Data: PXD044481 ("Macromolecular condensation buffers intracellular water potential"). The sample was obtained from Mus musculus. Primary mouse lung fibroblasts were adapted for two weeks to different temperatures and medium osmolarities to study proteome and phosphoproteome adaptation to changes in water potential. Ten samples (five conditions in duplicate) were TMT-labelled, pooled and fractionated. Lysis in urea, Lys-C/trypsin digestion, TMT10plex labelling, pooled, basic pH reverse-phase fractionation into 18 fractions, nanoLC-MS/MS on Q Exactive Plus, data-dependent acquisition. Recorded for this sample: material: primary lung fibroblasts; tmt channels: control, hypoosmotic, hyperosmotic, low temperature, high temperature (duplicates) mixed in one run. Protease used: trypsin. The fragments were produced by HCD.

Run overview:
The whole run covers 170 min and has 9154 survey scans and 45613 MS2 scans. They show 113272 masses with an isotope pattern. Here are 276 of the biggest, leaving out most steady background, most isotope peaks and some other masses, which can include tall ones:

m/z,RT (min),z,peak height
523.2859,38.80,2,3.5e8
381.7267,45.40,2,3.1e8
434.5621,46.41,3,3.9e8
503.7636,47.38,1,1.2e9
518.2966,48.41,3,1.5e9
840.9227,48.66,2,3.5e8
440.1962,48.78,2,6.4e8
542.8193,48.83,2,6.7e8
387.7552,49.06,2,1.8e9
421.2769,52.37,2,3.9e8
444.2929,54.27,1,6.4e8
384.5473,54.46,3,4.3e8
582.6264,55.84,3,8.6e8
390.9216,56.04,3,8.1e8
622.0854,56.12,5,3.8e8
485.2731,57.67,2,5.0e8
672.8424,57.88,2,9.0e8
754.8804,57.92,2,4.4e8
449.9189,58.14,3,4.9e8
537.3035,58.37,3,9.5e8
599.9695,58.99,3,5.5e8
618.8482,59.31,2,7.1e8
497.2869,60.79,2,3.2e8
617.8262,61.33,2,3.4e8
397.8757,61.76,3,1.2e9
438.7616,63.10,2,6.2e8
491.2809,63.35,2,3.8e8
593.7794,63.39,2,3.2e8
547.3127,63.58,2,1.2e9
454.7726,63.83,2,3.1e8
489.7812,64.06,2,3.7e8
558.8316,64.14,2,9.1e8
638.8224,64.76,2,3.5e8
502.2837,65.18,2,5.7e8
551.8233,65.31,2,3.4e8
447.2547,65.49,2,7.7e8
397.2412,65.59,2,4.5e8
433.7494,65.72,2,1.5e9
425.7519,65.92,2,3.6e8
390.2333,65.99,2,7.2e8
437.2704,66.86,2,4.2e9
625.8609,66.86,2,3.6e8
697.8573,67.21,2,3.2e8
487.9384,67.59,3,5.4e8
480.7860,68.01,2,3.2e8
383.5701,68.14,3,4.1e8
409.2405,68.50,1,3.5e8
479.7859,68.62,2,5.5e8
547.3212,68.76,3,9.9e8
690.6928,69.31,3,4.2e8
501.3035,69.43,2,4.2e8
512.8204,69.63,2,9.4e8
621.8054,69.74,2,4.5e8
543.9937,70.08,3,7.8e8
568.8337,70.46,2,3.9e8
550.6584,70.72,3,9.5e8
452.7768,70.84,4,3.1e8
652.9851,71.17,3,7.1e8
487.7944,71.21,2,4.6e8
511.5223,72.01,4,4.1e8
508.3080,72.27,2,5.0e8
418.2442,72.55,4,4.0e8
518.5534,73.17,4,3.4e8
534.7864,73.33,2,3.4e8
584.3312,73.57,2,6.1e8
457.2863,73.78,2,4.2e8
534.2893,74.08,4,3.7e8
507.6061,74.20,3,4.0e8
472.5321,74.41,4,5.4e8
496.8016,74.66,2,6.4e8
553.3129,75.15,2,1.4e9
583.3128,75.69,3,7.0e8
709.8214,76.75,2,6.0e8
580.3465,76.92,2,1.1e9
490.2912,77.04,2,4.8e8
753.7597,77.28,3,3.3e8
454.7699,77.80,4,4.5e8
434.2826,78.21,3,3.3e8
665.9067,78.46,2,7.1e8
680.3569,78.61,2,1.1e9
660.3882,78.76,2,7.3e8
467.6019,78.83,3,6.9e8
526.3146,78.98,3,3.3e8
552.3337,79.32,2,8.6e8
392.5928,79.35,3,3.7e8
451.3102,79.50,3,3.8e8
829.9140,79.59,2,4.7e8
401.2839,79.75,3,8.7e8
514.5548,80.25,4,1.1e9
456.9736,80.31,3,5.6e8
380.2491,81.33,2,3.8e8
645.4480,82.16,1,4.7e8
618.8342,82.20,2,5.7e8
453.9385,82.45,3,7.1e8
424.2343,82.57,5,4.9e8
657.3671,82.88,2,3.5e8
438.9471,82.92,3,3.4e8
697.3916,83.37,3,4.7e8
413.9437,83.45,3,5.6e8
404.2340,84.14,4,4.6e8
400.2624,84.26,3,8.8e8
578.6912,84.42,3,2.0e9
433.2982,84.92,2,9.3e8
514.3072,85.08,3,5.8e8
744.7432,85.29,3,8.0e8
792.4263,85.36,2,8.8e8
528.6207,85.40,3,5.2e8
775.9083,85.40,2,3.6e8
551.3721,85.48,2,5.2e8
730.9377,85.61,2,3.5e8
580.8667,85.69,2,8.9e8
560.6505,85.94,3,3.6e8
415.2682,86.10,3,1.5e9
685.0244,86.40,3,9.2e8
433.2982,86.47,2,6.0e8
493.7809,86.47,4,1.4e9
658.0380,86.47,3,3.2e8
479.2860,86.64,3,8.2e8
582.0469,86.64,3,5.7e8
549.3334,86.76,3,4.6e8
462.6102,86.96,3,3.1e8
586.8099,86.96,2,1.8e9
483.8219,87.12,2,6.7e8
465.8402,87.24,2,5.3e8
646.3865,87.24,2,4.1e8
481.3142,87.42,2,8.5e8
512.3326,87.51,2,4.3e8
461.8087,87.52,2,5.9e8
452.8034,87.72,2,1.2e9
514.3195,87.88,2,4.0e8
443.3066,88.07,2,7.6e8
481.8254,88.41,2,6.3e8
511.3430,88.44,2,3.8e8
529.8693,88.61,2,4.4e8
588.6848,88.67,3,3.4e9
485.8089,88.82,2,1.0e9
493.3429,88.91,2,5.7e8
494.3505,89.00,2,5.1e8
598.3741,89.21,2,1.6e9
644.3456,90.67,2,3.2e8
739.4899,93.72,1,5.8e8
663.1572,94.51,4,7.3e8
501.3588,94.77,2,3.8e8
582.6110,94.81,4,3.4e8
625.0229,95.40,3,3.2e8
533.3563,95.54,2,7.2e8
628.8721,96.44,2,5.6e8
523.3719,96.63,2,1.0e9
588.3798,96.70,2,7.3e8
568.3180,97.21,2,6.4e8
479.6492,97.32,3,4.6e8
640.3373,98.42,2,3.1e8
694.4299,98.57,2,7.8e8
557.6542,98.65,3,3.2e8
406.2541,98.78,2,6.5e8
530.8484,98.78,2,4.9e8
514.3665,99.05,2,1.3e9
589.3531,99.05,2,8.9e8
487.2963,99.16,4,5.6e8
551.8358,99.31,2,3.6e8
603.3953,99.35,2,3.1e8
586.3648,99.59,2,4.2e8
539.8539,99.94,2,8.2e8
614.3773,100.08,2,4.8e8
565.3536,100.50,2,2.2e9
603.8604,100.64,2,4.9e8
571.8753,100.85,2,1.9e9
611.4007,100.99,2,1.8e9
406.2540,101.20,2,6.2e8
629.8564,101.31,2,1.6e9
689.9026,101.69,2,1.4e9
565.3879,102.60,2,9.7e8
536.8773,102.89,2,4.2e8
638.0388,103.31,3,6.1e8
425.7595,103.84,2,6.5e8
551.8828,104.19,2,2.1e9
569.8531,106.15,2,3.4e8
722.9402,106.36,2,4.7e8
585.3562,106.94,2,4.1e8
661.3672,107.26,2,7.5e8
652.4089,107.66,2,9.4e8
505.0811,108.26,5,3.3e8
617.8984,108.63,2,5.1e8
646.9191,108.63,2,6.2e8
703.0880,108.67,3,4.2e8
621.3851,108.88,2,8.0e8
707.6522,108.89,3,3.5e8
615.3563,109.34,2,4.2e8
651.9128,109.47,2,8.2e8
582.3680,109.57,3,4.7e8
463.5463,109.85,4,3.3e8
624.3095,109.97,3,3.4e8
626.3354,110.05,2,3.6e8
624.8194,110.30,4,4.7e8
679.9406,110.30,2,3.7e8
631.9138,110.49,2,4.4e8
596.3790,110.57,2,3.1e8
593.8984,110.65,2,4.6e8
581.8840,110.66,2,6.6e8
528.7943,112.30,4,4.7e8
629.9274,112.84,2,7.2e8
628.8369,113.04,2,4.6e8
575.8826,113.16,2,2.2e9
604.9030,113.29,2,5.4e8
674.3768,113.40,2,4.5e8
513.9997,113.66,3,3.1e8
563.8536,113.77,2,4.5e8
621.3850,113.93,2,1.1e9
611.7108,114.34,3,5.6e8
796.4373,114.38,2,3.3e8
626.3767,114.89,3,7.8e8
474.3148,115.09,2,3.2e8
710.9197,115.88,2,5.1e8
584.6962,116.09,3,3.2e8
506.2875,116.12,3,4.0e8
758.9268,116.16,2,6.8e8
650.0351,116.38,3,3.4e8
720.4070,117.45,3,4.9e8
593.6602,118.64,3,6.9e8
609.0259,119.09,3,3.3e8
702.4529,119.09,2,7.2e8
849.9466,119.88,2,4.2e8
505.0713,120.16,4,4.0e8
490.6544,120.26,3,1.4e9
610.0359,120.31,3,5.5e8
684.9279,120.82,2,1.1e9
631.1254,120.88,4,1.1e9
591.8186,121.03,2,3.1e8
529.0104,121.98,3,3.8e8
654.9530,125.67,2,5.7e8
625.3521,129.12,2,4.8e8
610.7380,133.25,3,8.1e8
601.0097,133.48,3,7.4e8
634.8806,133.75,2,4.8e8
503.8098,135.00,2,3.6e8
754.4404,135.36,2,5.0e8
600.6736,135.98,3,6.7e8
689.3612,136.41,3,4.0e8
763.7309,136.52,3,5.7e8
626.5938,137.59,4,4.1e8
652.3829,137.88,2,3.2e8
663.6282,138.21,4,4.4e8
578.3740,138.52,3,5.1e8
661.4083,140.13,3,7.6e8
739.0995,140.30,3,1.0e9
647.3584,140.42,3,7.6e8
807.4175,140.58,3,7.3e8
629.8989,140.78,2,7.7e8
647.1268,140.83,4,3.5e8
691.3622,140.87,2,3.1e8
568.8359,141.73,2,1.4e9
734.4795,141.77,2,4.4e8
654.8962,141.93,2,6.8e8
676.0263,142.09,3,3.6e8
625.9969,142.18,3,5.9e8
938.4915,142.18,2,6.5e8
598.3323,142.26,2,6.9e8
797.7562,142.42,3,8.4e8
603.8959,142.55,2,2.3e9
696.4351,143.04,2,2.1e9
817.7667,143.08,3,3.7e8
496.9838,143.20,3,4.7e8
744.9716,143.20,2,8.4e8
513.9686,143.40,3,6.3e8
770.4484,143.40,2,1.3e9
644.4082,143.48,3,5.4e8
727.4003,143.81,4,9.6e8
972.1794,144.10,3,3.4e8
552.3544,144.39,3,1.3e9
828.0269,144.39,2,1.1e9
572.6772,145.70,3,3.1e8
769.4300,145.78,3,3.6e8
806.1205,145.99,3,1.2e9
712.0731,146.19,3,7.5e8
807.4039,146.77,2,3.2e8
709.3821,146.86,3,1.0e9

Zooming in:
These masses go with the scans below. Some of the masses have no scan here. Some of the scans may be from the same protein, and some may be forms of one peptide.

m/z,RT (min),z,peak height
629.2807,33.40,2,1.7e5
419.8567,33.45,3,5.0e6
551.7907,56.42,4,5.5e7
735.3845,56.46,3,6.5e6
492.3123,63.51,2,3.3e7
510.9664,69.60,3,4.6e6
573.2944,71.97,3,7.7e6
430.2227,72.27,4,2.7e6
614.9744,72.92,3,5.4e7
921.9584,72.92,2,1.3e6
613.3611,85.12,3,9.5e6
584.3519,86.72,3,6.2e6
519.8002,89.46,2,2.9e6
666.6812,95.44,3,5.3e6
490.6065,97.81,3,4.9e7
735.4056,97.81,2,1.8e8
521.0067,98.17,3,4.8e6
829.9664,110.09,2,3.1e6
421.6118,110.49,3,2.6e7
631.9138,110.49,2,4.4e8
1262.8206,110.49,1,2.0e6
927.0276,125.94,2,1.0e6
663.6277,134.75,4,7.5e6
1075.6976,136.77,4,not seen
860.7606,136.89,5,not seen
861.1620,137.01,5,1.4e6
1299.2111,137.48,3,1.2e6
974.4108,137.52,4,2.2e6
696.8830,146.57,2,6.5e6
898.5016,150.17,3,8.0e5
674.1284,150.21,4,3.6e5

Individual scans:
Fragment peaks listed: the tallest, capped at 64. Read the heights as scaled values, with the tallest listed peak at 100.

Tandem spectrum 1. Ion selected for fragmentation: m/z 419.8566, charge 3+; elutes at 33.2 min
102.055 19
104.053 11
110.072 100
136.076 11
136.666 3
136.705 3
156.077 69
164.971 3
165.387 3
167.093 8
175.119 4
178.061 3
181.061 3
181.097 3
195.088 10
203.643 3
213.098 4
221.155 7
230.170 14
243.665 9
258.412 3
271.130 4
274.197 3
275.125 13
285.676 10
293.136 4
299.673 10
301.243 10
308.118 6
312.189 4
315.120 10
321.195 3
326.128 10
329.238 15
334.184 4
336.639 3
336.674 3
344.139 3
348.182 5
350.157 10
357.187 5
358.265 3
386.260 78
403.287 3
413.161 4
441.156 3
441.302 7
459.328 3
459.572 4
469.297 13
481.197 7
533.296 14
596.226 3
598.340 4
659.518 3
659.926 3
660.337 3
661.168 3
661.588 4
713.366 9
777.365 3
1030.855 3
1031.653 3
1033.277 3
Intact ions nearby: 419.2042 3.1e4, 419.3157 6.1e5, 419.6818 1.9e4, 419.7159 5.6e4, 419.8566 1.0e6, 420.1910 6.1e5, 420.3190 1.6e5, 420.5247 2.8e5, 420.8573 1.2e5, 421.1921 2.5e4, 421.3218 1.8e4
Explained peaks: y1 (156.077) | y2 (293.136) | y3 (350.157) | y4 (481.197) | y5 (596.226) | b1 (329.238) | b2 (386.260) | b3 (533.296) | b5 (777.365) | y2-H2O (275.125) | b3-CH4SO (469.297) | b4-CH4SO (598.340) | b5-CH4SO (713.366) | a1 (301.243) | a2 (358.265) | int GH-CO (167.093) | int GH (195.088) | int MGH (326.128) | int DMGH (441.156) | immonium E (102.055) | immonium M (104.053) | immonium H (110.072) | tag ion (230.170)
Call: [TMT6plex]-VGM[Oxidation]EDMGHH, probability 99%

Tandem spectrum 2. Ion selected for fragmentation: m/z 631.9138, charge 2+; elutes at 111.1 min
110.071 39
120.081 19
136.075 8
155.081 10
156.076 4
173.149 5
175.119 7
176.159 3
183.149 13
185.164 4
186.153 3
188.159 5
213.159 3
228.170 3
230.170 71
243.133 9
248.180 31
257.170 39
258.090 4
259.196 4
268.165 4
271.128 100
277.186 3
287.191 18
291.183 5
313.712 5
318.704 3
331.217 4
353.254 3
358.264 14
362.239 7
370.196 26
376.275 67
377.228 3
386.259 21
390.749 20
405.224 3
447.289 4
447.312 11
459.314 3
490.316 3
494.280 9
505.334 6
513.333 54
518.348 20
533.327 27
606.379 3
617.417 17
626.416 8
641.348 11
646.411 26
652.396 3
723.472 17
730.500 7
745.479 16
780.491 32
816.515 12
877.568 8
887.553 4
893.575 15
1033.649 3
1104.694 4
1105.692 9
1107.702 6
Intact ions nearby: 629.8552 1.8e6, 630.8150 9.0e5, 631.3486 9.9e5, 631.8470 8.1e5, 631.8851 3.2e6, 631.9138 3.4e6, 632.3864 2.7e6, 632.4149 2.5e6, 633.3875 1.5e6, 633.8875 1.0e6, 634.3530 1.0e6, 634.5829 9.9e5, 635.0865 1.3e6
Explained peaks: y1 (376.275) | y2 (447.312) | y3 (518.348) | y4 (617.417) | y5 (730.500) | y6 (877.568) | b1 (287.191) | b2 (386.259) | b3 (533.327) | b4 (646.411) | b5 (745.479) | b6 (816.515) | b7 (887.553) | a1 (259.196) | a2 (358.264) | a3 (505.334) | immonium F (120.081) | tag ion (230.170)
Call: [TMT6plex]-GVFIVAAK[TMT6plex], probability 99%

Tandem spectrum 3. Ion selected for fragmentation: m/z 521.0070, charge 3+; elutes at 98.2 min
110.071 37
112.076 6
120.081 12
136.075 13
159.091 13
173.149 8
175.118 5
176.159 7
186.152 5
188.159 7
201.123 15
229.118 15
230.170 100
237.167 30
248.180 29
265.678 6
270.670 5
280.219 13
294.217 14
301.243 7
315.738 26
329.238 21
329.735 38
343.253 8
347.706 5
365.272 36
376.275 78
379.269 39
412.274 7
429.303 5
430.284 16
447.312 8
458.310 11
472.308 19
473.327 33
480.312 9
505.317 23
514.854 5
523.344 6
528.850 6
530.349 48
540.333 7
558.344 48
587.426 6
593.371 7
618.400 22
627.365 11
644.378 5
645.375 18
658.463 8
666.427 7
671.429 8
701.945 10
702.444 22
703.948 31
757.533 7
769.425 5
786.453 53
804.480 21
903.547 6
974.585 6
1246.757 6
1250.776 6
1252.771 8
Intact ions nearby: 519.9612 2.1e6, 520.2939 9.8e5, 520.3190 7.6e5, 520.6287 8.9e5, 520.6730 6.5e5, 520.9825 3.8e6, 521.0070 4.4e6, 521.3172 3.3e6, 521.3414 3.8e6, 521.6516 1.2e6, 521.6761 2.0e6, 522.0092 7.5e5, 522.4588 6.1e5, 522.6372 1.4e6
Explained peaks: y1 (376.275) | y2 (505.317) | y3 (618.400) | y4 (804.480) | y5 (903.547) | y6 (974.585) | b1 (587.426) | b1++ (294.217) | b2 (658.463) | b2++ (329.735) | b3 (757.533) | b3++ (379.269) | b4++ (472.308) | b5++ (528.850) | b6++ (593.371) | immonium W (159.091) | tag ion (230.170)
Call: [TMT6plex]-K[TMT6plex]AVWLEK[TMT6plex], probability 99%

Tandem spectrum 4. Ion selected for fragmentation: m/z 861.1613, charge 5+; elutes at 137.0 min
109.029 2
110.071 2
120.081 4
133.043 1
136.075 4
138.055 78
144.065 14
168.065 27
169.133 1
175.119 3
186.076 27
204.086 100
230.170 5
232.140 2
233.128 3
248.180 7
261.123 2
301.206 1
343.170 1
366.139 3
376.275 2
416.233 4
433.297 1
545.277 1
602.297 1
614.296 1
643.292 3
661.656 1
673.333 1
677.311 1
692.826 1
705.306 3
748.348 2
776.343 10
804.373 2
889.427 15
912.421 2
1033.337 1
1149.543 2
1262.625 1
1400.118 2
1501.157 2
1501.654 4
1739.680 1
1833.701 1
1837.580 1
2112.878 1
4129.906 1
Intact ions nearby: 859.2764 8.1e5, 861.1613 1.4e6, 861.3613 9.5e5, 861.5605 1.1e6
Explained peaks: none made
Call: none found

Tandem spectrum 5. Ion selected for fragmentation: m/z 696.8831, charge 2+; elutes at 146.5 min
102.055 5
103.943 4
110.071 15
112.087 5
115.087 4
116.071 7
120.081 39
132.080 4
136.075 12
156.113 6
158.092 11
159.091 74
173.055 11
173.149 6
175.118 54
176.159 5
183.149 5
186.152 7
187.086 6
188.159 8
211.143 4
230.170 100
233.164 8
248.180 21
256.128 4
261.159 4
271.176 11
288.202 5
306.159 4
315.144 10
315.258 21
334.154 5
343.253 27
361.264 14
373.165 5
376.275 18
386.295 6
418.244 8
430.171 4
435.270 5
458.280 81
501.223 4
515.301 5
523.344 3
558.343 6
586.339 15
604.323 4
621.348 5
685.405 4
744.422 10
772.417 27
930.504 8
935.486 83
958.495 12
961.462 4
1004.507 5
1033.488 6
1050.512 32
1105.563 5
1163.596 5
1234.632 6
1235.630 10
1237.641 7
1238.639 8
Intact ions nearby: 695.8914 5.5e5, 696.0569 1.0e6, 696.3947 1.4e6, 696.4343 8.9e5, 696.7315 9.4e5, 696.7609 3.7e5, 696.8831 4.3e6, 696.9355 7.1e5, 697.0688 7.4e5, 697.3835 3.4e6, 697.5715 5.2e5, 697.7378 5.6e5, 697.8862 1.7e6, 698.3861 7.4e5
Explained peaks: y1 (175.118) | y2 (288.202) | y3 (435.270) | y4 (621.348) | y7 (935.486) | y8 (1050.512) | b1 (343.253) | b2 (458.280) | b3 (515.301) | b4 (586.339) | b5 (772.417) | b6 (958.495) | b7 (1105.563) | y1-NH3 (158.092) | y2-NH3 (271.176) | y3-NH3 (418.244) | y4-NH3 (604.323) | y8-NH3 (1033.488) | a1 (315.258) | a4 (558.343) | a5 (744.422) | a6 (930.504) | int DG (173.055) | int FL-CO (233.164) | int FL (261.159) | int WF-CO (306.159) | int GAW (315.144) | int WF (334.154) | int WW (373.165) | int DGAW (430.171) | int GAWW (501.223) | immonium R-NH3 (112.087) | immonium F (120.081) | immonium W (159.091) | tag ion (230.170)
Call: [TMT6plex]-LDGAWWFLR, probability 99%

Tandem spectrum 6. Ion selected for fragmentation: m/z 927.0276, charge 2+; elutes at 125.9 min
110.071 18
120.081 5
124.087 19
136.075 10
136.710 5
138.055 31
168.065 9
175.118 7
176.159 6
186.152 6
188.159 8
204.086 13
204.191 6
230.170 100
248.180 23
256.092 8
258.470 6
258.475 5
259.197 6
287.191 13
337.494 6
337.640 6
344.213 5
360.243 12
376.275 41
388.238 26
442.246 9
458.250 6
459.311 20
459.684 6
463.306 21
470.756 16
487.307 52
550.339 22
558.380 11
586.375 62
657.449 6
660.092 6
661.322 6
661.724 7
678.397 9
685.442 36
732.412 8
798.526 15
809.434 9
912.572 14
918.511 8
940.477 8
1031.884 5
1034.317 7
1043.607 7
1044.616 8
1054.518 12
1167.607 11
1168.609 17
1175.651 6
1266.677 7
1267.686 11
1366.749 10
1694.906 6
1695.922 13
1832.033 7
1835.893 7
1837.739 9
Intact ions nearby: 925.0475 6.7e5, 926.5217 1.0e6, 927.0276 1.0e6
Explained peaks: none made
Call: unknown

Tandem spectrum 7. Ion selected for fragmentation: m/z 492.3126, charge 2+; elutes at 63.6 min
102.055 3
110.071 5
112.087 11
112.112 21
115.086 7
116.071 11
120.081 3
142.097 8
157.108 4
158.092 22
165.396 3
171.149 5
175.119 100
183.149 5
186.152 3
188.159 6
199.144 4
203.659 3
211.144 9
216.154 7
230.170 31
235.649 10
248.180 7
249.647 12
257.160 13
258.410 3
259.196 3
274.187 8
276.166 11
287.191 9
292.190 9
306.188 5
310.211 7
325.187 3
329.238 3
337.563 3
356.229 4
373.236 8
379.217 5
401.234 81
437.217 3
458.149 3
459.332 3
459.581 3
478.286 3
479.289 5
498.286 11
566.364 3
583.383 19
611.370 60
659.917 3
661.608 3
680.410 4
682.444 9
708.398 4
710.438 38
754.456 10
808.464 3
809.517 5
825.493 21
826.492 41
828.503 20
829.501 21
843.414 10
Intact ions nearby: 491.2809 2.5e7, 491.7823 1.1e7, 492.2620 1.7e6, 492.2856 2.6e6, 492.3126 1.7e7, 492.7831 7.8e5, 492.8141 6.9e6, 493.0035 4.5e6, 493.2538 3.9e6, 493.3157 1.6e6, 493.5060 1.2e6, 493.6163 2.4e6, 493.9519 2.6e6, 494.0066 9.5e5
Explained peaks: y1 (175.119) | y2 (274.187) | b1 (287.191) | b2 (401.234) | b3 (498.286) | b4 (611.370) | b5 (710.438) | y1-H2O (157.108) | y1-NH3 (158.092) | y2-NH3 (257.160) | y3-NH3 (356.229) | y5-NH3 (566.364) | y6-NH3 (680.410) | a1 (259.196) | a2 (373.236) | a5 (682.444) | int VV-CO (171.149) | int PL-CO (183.149) | int VV (199.144) | int PL (211.144) | int PLV (310.211) | int NPL (325.187) | immonium R-NH3 (112.087) | tag ion (230.170)
Call: [TMT6plex]-GNPLVVR, probability 99%

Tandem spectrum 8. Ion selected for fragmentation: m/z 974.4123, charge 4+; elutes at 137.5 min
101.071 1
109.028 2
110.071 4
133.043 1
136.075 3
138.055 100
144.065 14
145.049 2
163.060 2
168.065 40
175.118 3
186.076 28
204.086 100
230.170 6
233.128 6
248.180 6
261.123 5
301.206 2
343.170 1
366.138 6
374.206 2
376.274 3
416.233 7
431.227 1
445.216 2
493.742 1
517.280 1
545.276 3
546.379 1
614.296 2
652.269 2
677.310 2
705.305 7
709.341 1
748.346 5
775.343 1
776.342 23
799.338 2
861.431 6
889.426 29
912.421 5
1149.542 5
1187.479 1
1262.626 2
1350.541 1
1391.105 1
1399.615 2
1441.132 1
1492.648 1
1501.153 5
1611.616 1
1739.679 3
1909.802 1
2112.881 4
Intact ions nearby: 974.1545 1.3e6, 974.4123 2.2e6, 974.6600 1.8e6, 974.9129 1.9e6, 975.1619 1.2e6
Explained peaks: y1 (175.118) | y5 (709.341) | y15 (1909.802) | b1 (301.206) | b2 (416.233) | b3 (545.276) | b4 (705.305) | b5 (776.342) | b6 (889.426) | b8 (1149.542) | b9 (1262.626) | a3 (517.280) | a4 (677.310) | a5 (748.346) | a6 (861.431) | oxonium HexNAc fragment (138.055) | oxonium HexNAc fragment (144.065) | oxonium HexNAc-2H2O (168.065) | oxonium HexNAc-H2O (186.076) | oxonium HexNAc (204.086) | oxonium HexHexNAc (366.138) | Y0++ (1399.615) | Y1++ (1501.153) | int PY-CO (233.128) | int PY (261.123) | int LPY (374.206) | int PYLG (431.227) | immonium C(cam) (133.043) | immonium Y (136.075) | tag ion (230.170)
Call: [TMT6plex]-ADEC[Carbamidomethyl]ALPYLGATC[Carbamidomethyl]YC[Carbamidomethyl]DLFC[Carbamidomethyl]N[Glycan:HexNAc3Hex3]R picked at isotope +1, probability 90%

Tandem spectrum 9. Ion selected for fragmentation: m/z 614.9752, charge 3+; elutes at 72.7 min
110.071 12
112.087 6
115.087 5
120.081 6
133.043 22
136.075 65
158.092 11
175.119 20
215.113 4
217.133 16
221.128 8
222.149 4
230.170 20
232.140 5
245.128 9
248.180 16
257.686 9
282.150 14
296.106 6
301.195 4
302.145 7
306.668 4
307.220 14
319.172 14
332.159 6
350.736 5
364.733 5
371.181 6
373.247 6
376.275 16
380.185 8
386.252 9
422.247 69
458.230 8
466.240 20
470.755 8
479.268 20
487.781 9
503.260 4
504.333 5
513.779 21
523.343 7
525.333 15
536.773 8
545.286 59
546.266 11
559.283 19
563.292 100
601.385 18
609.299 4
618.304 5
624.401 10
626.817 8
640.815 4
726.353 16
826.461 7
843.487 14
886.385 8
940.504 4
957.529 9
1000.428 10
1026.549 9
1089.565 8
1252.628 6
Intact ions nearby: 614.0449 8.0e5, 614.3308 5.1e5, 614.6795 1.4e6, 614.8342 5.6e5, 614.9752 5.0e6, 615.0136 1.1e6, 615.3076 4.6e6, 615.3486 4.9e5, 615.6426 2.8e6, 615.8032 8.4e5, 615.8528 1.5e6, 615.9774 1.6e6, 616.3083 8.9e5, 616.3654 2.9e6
Explained peaks: y1 (175.119) | y2 (232.140) | y3 (319.172) | y4 (466.240) | y5 (563.292) | y5++ (282.150) | y6 (726.353) | y7 (886.385) | y8 (1000.428) | b2++ (222.149) | b5++ (364.733) | b6 (843.487) | b6++ (422.247) | b7 (957.529) | b7++ (479.268) | b8++ (559.283) | b9++ (640.815) | y1-NH3 (158.092) | y2-NH3 (215.113) | y3-NH3 (302.145) | y5-H2O (545.286) | y5-NH3 (546.266) | b3-NH3 (525.333) | b4-NH3 (624.401) | b6-NH3 (826.461) | b7-NH3 (940.504) | b7-NH3++ (470.755) | precursor-NH3+++ (609.299) | int PF-CO (217.133) | int PF (245.128) | int PFS (332.159) | immonium R-NH3 (112.087) | immonium F (120.081) | immonium C(cam) (133.043) | immonium Y (136.075) | tag ion (230.170)
Call: [TMT6plex]-RGVVSDNC[Carbamidomethyl]YPFSGR, probability 99%

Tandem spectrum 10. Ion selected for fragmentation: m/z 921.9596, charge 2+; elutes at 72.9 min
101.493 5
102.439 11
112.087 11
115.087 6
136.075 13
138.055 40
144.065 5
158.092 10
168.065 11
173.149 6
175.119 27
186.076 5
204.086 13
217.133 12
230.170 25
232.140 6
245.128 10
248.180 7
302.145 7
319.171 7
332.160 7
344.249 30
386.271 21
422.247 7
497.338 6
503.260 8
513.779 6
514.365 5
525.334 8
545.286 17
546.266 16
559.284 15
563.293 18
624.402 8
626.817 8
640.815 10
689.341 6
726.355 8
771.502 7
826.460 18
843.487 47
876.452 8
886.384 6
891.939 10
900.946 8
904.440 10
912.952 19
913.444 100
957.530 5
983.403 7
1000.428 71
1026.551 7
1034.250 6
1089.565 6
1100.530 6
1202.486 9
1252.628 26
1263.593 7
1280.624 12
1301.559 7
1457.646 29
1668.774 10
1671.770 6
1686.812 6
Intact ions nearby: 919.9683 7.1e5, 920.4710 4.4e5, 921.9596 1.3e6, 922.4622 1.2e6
Same neutral mass as scan 9, in a different charge state and at about the same time. Shared peaks include that scan's b9++, y1, y2, y3, y5, y6, y7 and y8.
Explained peaks: y1 (175.119) | y2 (232.140) | y3 (319.171) | y5 (563.293) | y6 (726.355) | y7 (886.384) | y8 (1000.428) | y10 (1202.486) | y11 (1301.559) | y13 (1457.646) | b1 (386.271) | b6 (843.487) | b7 (957.530) | b8++ (559.284) | b9 (1280.624) | b9++ (640.815) | b10++ (689.341) | y1-NH3 (158.092) | y3-NH3 (302.145) | y5-H2O (545.286) | y5-NH3 (546.266) | y8-NH3 (983.403) | b3-NH3 (525.334) | b4-NH3 (624.402) | b6-NH3 (826.460) | b8-NH3 (1100.530) | b9-NH3 (1263.593) | a3 (514.365) | a9 (1252.628) | precursor-H2O++ (912.952) | precursor-NH3++ (913.444) | int PF-CO (217.133) | int PF (245.128) | int PFS (332.160) | immonium R-NH3 (112.087) | immonium Y (136.075) | tag ion (230.170)
Call: [TMT6plex]-RGVVSDNC[Carbamidomethyl]YPFSGR, probability 99%

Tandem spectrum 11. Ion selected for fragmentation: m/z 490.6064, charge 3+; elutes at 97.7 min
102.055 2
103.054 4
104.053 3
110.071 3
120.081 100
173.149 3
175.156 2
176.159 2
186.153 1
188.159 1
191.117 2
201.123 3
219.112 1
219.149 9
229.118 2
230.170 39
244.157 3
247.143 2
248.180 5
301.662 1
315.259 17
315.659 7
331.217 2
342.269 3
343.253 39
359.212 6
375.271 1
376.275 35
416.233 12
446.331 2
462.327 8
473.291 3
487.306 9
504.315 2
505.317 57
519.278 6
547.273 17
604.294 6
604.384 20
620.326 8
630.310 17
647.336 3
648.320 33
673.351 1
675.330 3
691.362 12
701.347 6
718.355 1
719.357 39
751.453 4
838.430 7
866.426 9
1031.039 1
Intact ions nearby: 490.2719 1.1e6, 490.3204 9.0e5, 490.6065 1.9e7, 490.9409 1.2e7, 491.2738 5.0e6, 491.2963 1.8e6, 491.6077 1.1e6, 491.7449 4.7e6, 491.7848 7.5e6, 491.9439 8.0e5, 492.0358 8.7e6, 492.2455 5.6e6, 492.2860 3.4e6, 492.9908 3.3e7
Explained peaks: y1 (376.275) | y2 (505.317) | y3 (604.384) | y4 (751.453) | b1 (359.212) | b2 (416.233) | b3 (547.273) | b4 (648.320) | b5 (719.357) | b6 (866.426) | y2-H2O (487.306) | y2-H2O++ (244.157) | b4-H2O (630.310) | b5-H2O (701.347) | a1 (331.217) | a3 (519.278) | a4 (620.326) | a5 (691.362) | a6 (838.430) | int AF-CO (191.117) | int VE-CO (201.123) | int AF (219.112) | int FV-CO (219.149) | int VE (229.118) | int FV (247.143) | immonium E (102.055) | immonium M (104.053) | immonium F (120.081) | tag ion (230.170)
Call: [TMT6plex]-EGMTAFVEK[TMT6plex], probability 99%

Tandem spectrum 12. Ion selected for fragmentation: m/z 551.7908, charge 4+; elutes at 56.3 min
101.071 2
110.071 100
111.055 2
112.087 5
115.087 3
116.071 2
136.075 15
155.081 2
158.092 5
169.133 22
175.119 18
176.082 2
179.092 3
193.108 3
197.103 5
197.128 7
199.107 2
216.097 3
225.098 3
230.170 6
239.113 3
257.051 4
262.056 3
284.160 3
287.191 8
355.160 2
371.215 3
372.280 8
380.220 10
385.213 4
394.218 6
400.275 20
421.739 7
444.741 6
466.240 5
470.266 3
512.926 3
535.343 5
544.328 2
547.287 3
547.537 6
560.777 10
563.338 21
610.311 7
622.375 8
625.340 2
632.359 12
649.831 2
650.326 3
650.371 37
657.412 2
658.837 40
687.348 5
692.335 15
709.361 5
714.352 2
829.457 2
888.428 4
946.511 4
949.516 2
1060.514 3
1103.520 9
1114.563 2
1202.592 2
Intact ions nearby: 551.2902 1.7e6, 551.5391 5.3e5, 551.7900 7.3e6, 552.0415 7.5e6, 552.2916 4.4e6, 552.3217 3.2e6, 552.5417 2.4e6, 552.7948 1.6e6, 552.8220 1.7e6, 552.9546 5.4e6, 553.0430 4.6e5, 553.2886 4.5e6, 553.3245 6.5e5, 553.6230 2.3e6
Explained peaks: y1 (175.119) | y3 (466.240) | y5 (692.335) | y9++ (560.777) | y10++ (610.311) | y11++ (658.837) | y12++ (709.361) | b1 (287.191) | b2 (400.275) | b3 (563.338) | b4 (650.371) | b5++ (394.218) | b6++ (444.741) | y1-NH3 (158.092) | y7-NH3 (888.428) | y9-NH3 (1103.520) | y10-NH3 (1202.592) | y11-H2O++ (649.831) | y11-NH3++ (650.326) | b4-H2O (632.359) | b5-H2O++ (385.213) | a2 (372.280) | a3 (535.343) | a4 (622.375) | precursor-H2O++++ (547.287) | precursor-NH3++++ (547.537) | int PV-CO (169.133) | int SH-CO (197.103) | int PV (197.128) | int TP (199.107) | int SQ (216.097) | int SH (225.098) | int HT (239.113) | int PVS (284.160) | int PEQ (355.160) | int PVSQGR (625.340) | immonium Q (101.071) | immonium H (110.071) | immonium R-NH3 (112.087) | immonium Y (136.075) | tag ion (230.170)
Call: [TMT6plex]-GIYSHTPVSQGRPEQYR, probability 99%

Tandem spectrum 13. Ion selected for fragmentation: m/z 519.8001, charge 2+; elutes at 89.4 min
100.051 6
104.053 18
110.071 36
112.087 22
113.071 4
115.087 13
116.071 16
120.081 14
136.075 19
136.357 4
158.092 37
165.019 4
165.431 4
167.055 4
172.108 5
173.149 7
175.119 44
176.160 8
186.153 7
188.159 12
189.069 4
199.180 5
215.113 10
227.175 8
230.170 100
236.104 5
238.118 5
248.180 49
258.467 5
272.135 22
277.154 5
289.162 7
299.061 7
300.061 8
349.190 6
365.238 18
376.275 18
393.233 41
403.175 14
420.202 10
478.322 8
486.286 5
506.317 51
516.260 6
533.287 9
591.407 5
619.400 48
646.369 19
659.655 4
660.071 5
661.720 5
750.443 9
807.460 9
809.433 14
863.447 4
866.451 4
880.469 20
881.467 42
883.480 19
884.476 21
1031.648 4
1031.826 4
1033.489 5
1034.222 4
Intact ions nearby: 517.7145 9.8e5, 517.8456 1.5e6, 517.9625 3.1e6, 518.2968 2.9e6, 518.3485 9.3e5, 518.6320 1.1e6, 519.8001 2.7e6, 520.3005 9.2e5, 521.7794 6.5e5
Explained peaks: y1 (175.119) | y3 (289.162) | y4 (420.202) | y5 (533.287) | y6 (646.369) | b1 (393.233) | b2 (506.317) | b3 (619.400) | b4 (750.443) | b5 (807.460) | y1-NH3 (158.092) | y2-NH3 (215.113) | y3-NH3 (272.135) | y4-NH3 (403.175) | y5-NH3 (516.260) | a1 (365.238) | a2 (478.322) | a3 (591.407) | int MG (189.069) | int LL-CO (199.180) | int LL (227.175) | immonium M (104.053) | immonium R-NH3 (112.087) | immonium Y (136.075) | tag ion (230.170)
Call: [TMT6plex]-YLLMGGR, probability 99%

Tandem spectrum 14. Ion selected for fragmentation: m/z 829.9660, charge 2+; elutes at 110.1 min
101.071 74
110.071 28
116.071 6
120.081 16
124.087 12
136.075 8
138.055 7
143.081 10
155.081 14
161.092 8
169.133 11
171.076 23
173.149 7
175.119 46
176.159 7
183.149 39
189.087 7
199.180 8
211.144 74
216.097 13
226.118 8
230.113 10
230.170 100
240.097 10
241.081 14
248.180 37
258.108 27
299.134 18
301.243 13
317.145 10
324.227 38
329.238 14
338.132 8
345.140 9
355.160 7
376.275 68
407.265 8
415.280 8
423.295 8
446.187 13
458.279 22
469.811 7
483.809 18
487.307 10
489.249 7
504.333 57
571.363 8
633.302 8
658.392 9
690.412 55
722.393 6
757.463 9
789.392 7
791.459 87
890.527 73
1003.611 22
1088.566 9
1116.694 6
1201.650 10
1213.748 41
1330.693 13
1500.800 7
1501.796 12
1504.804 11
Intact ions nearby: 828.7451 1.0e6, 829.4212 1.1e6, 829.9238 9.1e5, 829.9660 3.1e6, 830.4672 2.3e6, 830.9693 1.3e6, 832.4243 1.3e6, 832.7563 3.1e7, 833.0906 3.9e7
Explained peaks: y1 (175.119) | y10 (1088.566) | y11 (1201.650) | y12 (1330.693) | b1 (329.238) | b2 (458.279) | b3 (571.363) | b4 (658.392) | b5 (757.463) | a1 (301.243) | immonium Q (101.071) | tag ion (230.170)
Call: [TMT6plex]-VELSVSGQNLLDR, probability 90%

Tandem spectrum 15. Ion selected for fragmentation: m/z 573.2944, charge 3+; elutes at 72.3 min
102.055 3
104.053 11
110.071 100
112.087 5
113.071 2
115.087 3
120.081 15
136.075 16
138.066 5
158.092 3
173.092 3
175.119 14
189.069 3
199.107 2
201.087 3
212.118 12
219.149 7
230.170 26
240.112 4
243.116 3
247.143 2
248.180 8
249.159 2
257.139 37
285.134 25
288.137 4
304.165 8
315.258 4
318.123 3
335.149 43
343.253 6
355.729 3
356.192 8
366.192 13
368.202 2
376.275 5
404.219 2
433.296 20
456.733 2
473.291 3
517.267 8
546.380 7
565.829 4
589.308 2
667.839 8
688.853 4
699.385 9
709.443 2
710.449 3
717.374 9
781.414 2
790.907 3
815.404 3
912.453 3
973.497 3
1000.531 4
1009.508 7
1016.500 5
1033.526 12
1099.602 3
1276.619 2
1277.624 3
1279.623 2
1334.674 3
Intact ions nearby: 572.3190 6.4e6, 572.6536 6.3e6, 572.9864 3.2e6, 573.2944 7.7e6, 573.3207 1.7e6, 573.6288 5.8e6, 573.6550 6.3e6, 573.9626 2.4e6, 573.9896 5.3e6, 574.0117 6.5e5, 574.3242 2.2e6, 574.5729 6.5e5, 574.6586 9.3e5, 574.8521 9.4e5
Explained peaks: y1 (175.119) | y2 (335.149) | y4++ (404.219) | y6 (1033.526) | y6++ (517.267) | y9 (1334.674) | y9++ (667.839) | y10++ (717.374) | y11++ (790.907) | b2 (285.134) | y1-NH3 (158.092) | y2-NH3 (318.123) | y6-NH3 (1016.500) | b3-H2O (366.192) | a2 (257.139) | int GM (189.069) | int FV-CO (219.149) | int FV (247.143) | int VGM (288.137) | int FVG (304.165) | int K[TMT6plex]D (473.291) | int PEK[TMT6plex]D (699.385) | immonium E (102.055) | immonium M (104.053) | immonium H (110.071) | immonium R-NH3 (112.087) | immonium F (120.081) | tag ion (230.170)
Call: HFVGMLPEK[TMT6plex]DC[Carbamidomethyl]R, probability 99%

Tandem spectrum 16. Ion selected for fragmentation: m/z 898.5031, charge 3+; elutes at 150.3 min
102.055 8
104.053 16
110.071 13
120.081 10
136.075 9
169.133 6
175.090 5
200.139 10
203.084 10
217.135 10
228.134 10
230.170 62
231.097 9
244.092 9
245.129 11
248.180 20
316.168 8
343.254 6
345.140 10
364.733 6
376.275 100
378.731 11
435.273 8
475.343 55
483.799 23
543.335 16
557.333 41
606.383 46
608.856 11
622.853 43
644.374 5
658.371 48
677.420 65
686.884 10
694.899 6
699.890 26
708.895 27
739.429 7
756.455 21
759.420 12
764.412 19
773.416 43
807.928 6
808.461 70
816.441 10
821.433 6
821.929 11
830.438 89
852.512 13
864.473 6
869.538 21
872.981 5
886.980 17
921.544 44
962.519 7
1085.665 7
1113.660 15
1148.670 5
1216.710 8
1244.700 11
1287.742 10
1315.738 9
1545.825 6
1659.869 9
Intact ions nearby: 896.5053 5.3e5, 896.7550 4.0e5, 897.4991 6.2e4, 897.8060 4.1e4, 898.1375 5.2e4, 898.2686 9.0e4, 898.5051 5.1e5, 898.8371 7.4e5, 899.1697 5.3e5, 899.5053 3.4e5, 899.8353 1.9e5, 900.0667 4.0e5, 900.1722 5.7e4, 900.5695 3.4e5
Explained peaks: y1 (376.275) | y2 (475.343) | y3 (606.383) | y4 (677.420) | y5 (808.461) | y6 (921.544) | y8 (1148.670) | b1 (343.254) | b4 (756.455) | b4++ (378.731) | b5 (869.538) | b5++ (435.273) | b6++ (483.799) | b7 (1113.660) | b7++ (557.333) | b8 (1244.700) | b8++ (622.853) | b9 (1315.738) | b9++ (658.371) | b10++ (708.895) | b11 (1545.825) | b11++ (773.416) | b12 (1659.869) | b12++ (830.438) | b13++ (886.980) | b4-NH3 (739.429) | b5-NH3 (852.512) | b10-H2O++ (699.890) | b11-H2O++ (764.412) | b12-H2O++ (821.433) | b12-NH3++ (821.929) | a7 (1085.665) | a8 (1216.710) | a9 (1287.742) | int MA-CO (175.090) | int NI-CO (200.139) | int MA (203.084) | int PF-CO (217.135) | int NI (228.134) | int TE (231.097) | int EN (244.092) | int PF (245.129) | int IMA (316.168) | int TEN (345.140) | immonium E (102.055) | immonium M (104.053) | immonium F (120.081) | tag ion (230.170)
Call: [TMT6plex]-IRQELPFMATENIIMAMVK[TMT6plex], probability 99%

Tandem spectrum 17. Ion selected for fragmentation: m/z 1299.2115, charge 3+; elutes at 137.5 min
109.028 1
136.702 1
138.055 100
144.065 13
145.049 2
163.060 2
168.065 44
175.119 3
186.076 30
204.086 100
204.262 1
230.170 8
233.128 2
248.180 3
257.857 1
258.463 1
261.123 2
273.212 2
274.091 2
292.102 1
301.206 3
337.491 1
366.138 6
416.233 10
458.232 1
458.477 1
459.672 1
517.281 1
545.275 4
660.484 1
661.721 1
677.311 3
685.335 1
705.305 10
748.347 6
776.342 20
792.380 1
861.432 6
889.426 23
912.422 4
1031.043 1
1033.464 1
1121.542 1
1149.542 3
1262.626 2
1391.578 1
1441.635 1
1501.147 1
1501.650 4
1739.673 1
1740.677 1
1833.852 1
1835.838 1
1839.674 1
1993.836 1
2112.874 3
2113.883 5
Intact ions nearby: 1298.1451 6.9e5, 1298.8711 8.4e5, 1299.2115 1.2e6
Explained peaks: none made
Call: unassigned

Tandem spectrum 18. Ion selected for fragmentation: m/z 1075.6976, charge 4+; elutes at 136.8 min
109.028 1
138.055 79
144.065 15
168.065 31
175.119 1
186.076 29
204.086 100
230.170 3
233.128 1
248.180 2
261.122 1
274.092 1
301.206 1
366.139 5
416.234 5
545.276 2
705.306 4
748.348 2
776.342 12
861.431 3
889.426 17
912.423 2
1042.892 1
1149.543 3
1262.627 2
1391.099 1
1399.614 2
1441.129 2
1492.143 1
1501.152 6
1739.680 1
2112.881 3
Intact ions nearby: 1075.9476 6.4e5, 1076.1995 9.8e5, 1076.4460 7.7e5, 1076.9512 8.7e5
Explained peaks: y1 (175.119) | b1 (301.206) | b2 (416.234) | b3 (545.276) | b4 (705.306) | b5 (776.342) | b6 (889.426) | b8 (1149.543) | b9 (1262.627) | a5 (748.348) | a6 (861.431) | oxonium HexNAc fragment (138.055) | oxonium HexNAc fragment (144.065) | oxonium HexNAc-2H2O (168.065) | oxonium HexNAc-H2O (186.076) | oxonium HexNAc (204.086) | oxonium HexHexNAc (366.139) | Y0++ (1399.614) | Y1++ (1501.152) | int PY-CO (233.128) | int PY (261.122) | tag ion (230.170)
Call: [TMT6plex]-ADEC[Carbamidomethyl]ALPYLGATC[Carbamidomethyl]YC[Carbamidomethyl]DLFC[Carbamidomethyl]N[Glycan:HexNAc5Hex3]R, probability 90%

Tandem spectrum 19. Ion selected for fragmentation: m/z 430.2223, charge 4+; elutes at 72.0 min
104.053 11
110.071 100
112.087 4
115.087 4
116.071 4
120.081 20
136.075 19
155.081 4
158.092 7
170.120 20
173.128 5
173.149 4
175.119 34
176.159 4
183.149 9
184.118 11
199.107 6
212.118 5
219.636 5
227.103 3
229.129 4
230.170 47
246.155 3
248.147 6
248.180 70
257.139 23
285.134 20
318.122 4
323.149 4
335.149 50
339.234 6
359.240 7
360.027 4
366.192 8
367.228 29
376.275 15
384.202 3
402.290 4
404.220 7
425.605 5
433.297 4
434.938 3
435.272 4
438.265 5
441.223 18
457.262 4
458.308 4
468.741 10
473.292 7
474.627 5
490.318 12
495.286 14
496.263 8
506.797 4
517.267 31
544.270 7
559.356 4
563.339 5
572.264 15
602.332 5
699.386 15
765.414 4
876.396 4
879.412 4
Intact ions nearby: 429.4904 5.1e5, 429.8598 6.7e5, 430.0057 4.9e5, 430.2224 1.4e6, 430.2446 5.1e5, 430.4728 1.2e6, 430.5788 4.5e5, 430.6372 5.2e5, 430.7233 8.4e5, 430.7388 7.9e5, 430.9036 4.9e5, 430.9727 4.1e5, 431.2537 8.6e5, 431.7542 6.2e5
The same neutral mass as scan 15, at another charge and at about the same time. Shared peaks include scan 15's b2, y1, y2, y4++ and y6++.
Explained peaks: y1 (175.119) | y2 (335.149) | y4++ (404.220) | y5++ (468.741) | y6++ (517.267) | b2 (285.134) | b3 (384.202) | b4 (441.223) | b5 (572.264) | y1-NH3 (158.092) | y2-NH3 (318.122) | b3-H2O (366.192) | a2 (257.139) | a5 (544.270) | int PE-CO (199.107) | int PE (227.103) | int K[TMT6plex]D (473.292) | int EK[TMT6plex]D (602.332) | int PEK[TMT6plex]D (699.386) | immonium M (104.053) | immonium H (110.071) | immonium R-NH3 (112.087) | immonium F (120.081) | tag ion (230.170)
Call: HFVGMLPEK[TMT6plex]DC[Carbamidomethyl]R, probability 99%

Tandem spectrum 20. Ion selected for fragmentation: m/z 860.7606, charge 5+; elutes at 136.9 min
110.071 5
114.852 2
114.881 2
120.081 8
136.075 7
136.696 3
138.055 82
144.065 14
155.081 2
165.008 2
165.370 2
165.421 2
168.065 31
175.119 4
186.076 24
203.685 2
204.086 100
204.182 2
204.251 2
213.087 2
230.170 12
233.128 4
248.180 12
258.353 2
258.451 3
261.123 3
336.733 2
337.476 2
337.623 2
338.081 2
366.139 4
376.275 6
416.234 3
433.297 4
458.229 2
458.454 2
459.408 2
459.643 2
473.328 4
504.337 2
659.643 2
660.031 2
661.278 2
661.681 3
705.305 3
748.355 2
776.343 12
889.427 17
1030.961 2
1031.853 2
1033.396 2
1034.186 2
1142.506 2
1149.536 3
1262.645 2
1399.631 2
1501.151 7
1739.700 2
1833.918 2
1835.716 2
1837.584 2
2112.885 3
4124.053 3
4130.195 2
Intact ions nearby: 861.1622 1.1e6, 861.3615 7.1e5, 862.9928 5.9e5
Explained peaks: none made
Call: no confident match

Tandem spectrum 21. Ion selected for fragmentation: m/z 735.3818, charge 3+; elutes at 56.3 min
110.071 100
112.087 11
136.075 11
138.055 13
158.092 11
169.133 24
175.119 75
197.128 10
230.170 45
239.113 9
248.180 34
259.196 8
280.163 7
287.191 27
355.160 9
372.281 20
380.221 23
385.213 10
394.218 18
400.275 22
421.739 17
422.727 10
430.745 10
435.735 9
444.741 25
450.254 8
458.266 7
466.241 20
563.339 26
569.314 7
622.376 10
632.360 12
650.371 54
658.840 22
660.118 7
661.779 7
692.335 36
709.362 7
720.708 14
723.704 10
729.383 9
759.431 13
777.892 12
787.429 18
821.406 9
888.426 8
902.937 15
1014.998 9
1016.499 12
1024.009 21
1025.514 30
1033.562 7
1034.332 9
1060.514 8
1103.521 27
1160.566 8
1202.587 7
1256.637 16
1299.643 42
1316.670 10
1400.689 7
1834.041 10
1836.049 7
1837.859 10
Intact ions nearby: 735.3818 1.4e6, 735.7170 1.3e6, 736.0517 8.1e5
The same neutral mass as scan 12, in a different charge state and at about the same time. The peaks in common include scan 12's b4, b5++, b6++, y1, y3, y5, y11++ and y12++.
Explained peaks: y1 (175.119) | y3 (466.241) | y5 (692.335) | y11 (1316.670) | y11++ (658.840) | y12++ (709.362) | y13++ (777.892) | y14++ (821.406) | y15++ (902.937) | b1 (287.191) | b2 (400.275) | b3 (563.339) | b4 (650.371) | b5 (787.429) | b5++ (394.218) | b6++ (444.741) | y1-NH3 (158.092) | y7-NH3 (888.426) | y8-NH3 (1016.499) | y9-NH3 (1103.521) | y10-NH3 (1202.587) | y11-NH3 (1299.643) | y12-NH3 (1400.689) | b4-H2O (632.360) | b5-H2O++ (385.213) | b6-H2O++ (435.735) | a1 (259.196) | a2 (372.281) | a4 (622.376) | a5 (759.431) | precursor-H2O+++ (729.383) | int PV-CO (169.133) | int PV (197.128) | int HT (239.113) | int PEQ (355.160) | immonium H (110.071) | immonium R-NH3 (112.087) | immonium Y (136.075) | tag ion (230.170)
Call: [TMT6plex]-GIYSHTPVSQGRPEQYR, probability 99%

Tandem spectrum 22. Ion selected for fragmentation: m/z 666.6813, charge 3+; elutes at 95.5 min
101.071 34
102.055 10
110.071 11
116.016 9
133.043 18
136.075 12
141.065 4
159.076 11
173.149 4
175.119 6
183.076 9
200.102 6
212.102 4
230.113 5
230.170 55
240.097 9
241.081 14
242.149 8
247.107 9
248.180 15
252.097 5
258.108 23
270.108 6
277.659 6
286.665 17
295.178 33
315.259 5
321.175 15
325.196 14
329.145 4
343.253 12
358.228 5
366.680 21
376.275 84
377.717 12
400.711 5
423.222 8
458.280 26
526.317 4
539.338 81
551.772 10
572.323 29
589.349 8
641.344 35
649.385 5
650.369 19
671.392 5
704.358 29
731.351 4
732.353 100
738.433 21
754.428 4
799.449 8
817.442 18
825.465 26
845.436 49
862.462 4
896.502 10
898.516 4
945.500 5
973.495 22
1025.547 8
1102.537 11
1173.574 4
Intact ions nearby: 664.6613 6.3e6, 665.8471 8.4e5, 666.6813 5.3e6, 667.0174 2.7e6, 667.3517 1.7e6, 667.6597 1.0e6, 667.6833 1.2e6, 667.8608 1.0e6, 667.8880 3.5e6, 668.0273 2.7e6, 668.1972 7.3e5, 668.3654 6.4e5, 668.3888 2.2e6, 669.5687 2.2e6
Explained peaks: y1 (376.275) | y2 (539.338) | y4 (738.433) | y5 (825.465) | y6 (896.502) | y7 (1025.547) | b1 (343.253) | b2 (458.280) | b3 (572.323) | b4 (732.353) | b5 (845.436) | b6 (973.495) | b7 (1102.537) | b8 (1173.574) | y3-H2O (649.385) | y3-NH3 (650.369) | a1 (315.259) | a4 (704.358) | a5 (817.442) | a6 (945.500) | int AS-H2O (141.065) | int AS (159.076) | int AQ (200.102) | int ASA-H2O (212.102) | int ASA (230.113) | int QE-H2O (240.097) | int LQ (242.149) | int QE (258.108) | int QEA (329.145) | immonium Q (101.071) | immonium E (102.055) | immonium C(cam) (133.043) | immonium Y (136.075) | tag ion (230.170)
Call: [TMT6plex]-LDNC[Carbamidomethyl]LQEASAQYK[TMT6plex], probability 99%

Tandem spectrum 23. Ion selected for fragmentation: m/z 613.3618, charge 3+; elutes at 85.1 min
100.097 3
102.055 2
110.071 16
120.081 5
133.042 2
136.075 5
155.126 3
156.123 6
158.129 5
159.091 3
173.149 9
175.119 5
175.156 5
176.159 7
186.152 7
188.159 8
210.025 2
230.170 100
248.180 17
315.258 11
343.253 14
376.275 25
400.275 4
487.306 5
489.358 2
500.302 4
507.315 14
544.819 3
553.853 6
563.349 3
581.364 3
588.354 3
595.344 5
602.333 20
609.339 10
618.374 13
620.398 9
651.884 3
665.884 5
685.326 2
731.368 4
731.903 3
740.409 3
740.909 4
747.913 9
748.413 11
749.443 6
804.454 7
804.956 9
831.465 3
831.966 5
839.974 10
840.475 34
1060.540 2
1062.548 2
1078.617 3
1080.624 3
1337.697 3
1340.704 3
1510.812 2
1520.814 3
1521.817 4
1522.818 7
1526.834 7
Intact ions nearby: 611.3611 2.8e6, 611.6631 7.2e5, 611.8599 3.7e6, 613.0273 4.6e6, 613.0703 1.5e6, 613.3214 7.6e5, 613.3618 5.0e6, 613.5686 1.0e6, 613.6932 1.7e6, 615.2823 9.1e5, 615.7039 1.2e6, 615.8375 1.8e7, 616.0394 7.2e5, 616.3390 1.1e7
Explained peaks: y1 (376.275) | y2 (507.315) | y3 (620.398) | y4 (749.443) | y5++ (553.853) | y6++ (618.374) | y9++ (747.913) | b1 (343.253) | b2 (400.275) | b3 (487.306) | b4 (602.333) | b5 (731.368) | b6++ (544.819) | b7++ (609.339) | b8++ (665.884) | a1 (315.258) | immonium E (102.055) | tag ion (230.170) | y9++ 13C (748.413)
Call: [TMT6plex]-LGSDEK[TMT6plex]EIMK[TMT6plex] picked at isotope +1, probability 99%

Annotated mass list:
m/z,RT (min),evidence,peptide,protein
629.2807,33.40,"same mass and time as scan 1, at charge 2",[TMT6plex]-VGM[Oxidation]EDMGHH,Tinagl1
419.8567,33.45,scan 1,[TMT6plex]-VGM[Oxidation]EDMGHH,Tinagl1
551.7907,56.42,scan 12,[TMT6plex]-GIYSHTPVSQGRPEQYR,Tinagl1
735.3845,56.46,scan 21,[TMT6plex]-GIYSHTPVSQGRPEQYR,Tinagl1
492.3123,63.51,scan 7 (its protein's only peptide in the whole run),[TMT6plex]-GNPLVVR,Lrrc58 (rests on one peptide)
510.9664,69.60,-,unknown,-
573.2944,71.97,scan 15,HFVGMLPEK[TMT6plex]DC[Carbamidomethyl]R,Dstn
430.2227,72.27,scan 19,HFVGMLPEK[TMT6plex]DC[Carbamidomethyl]R,Dstn
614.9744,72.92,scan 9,[TMT6plex]-RGVVSDNC[Carbamidomethyl]YPFSGR,Tinagl1
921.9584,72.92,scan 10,[TMT6plex]-RGVVSDNC[Carbamidomethyl]YPFSGR,Tinagl1
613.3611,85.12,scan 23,[TMT6plex]-LGSDEK[TMT6plex]EIMK[TMT6plex] picked at isotope +1,Tinagl1
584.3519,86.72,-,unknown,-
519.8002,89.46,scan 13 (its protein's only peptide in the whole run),[TMT6plex]-YLLMGGR,Znfx1 (rests on one peptide)
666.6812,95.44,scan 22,[TMT6plex]-LDNC[Carbamidomethyl]LQEASAQYK[TMT6plex],Ghdc
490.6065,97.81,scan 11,[TMT6plex]-EGMTAFVEK[TMT6plex],Echs1
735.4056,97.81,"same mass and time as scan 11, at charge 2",[TMT6plex]-EGMTAFVEK[TMT6plex],Echs1
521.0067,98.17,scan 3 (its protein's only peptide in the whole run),[TMT6plex]-K[TMT6plex]AVWLEK[TMT6plex],Map7d1 (rests on one peptide)
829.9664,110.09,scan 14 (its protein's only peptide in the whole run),[TMT6plex]-VELSVSGQNLLDR,Cpne2 (rests on one peptide)
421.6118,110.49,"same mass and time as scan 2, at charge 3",[TMT6plex]-GVFIVAAK[TMT6plex],Acaa2
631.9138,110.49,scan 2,[TMT6plex]-GVFIVAAK[TMT6plex],Acaa2
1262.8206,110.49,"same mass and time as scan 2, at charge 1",[TMT6plex]-GVFIVAAK[TMT6plex],Acaa2
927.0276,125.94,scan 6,unknown,-
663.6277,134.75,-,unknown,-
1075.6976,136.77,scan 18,[TMT6plex]-ADEC[Carbamidomethyl]ALPYLGATC[Carbamidomethyl]YC[Carbamidomethyl]DLFC[Carbamidomethyl]N[Glycan:HexNAc5Hex3]R,Tinagl1
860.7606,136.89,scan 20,unknown,-
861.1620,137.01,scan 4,unknown,-
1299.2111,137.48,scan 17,unknown,-
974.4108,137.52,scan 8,[TMT6plex]-ADEC[Carbamidomethyl]ALPYLGATC[Carbamidomethyl]YC[Carbamidomethyl]DLFC[Carbamidomethyl]N[Glycan:HexNAc3Hex3]R picked at isotope +1,Tinagl1
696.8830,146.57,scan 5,[TMT6plex]-LDGAWWFLR,Tinagl1
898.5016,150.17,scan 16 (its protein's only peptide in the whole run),[TMT6plex]-IRQELPFMATENIIMAMVK[TMT6plex],Adsl (rests on one peptide)
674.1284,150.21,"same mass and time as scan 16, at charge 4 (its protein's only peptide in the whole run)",[TMT6plex]-IRQELPFMATENIIMAMVK[TMT6plex],Adsl (rests on one peptide)

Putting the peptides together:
- Scans 1, 5, 8, 9, 10, 12, 18, 21 and 23: 6 peptides of Tubulointerstitial nephritis antigen-like (Tinagl1, Q99JR5). These scans cover residues 58-78, 274-282, 284-297, 345-354, 378-394 and 458-466 of its 466 residues.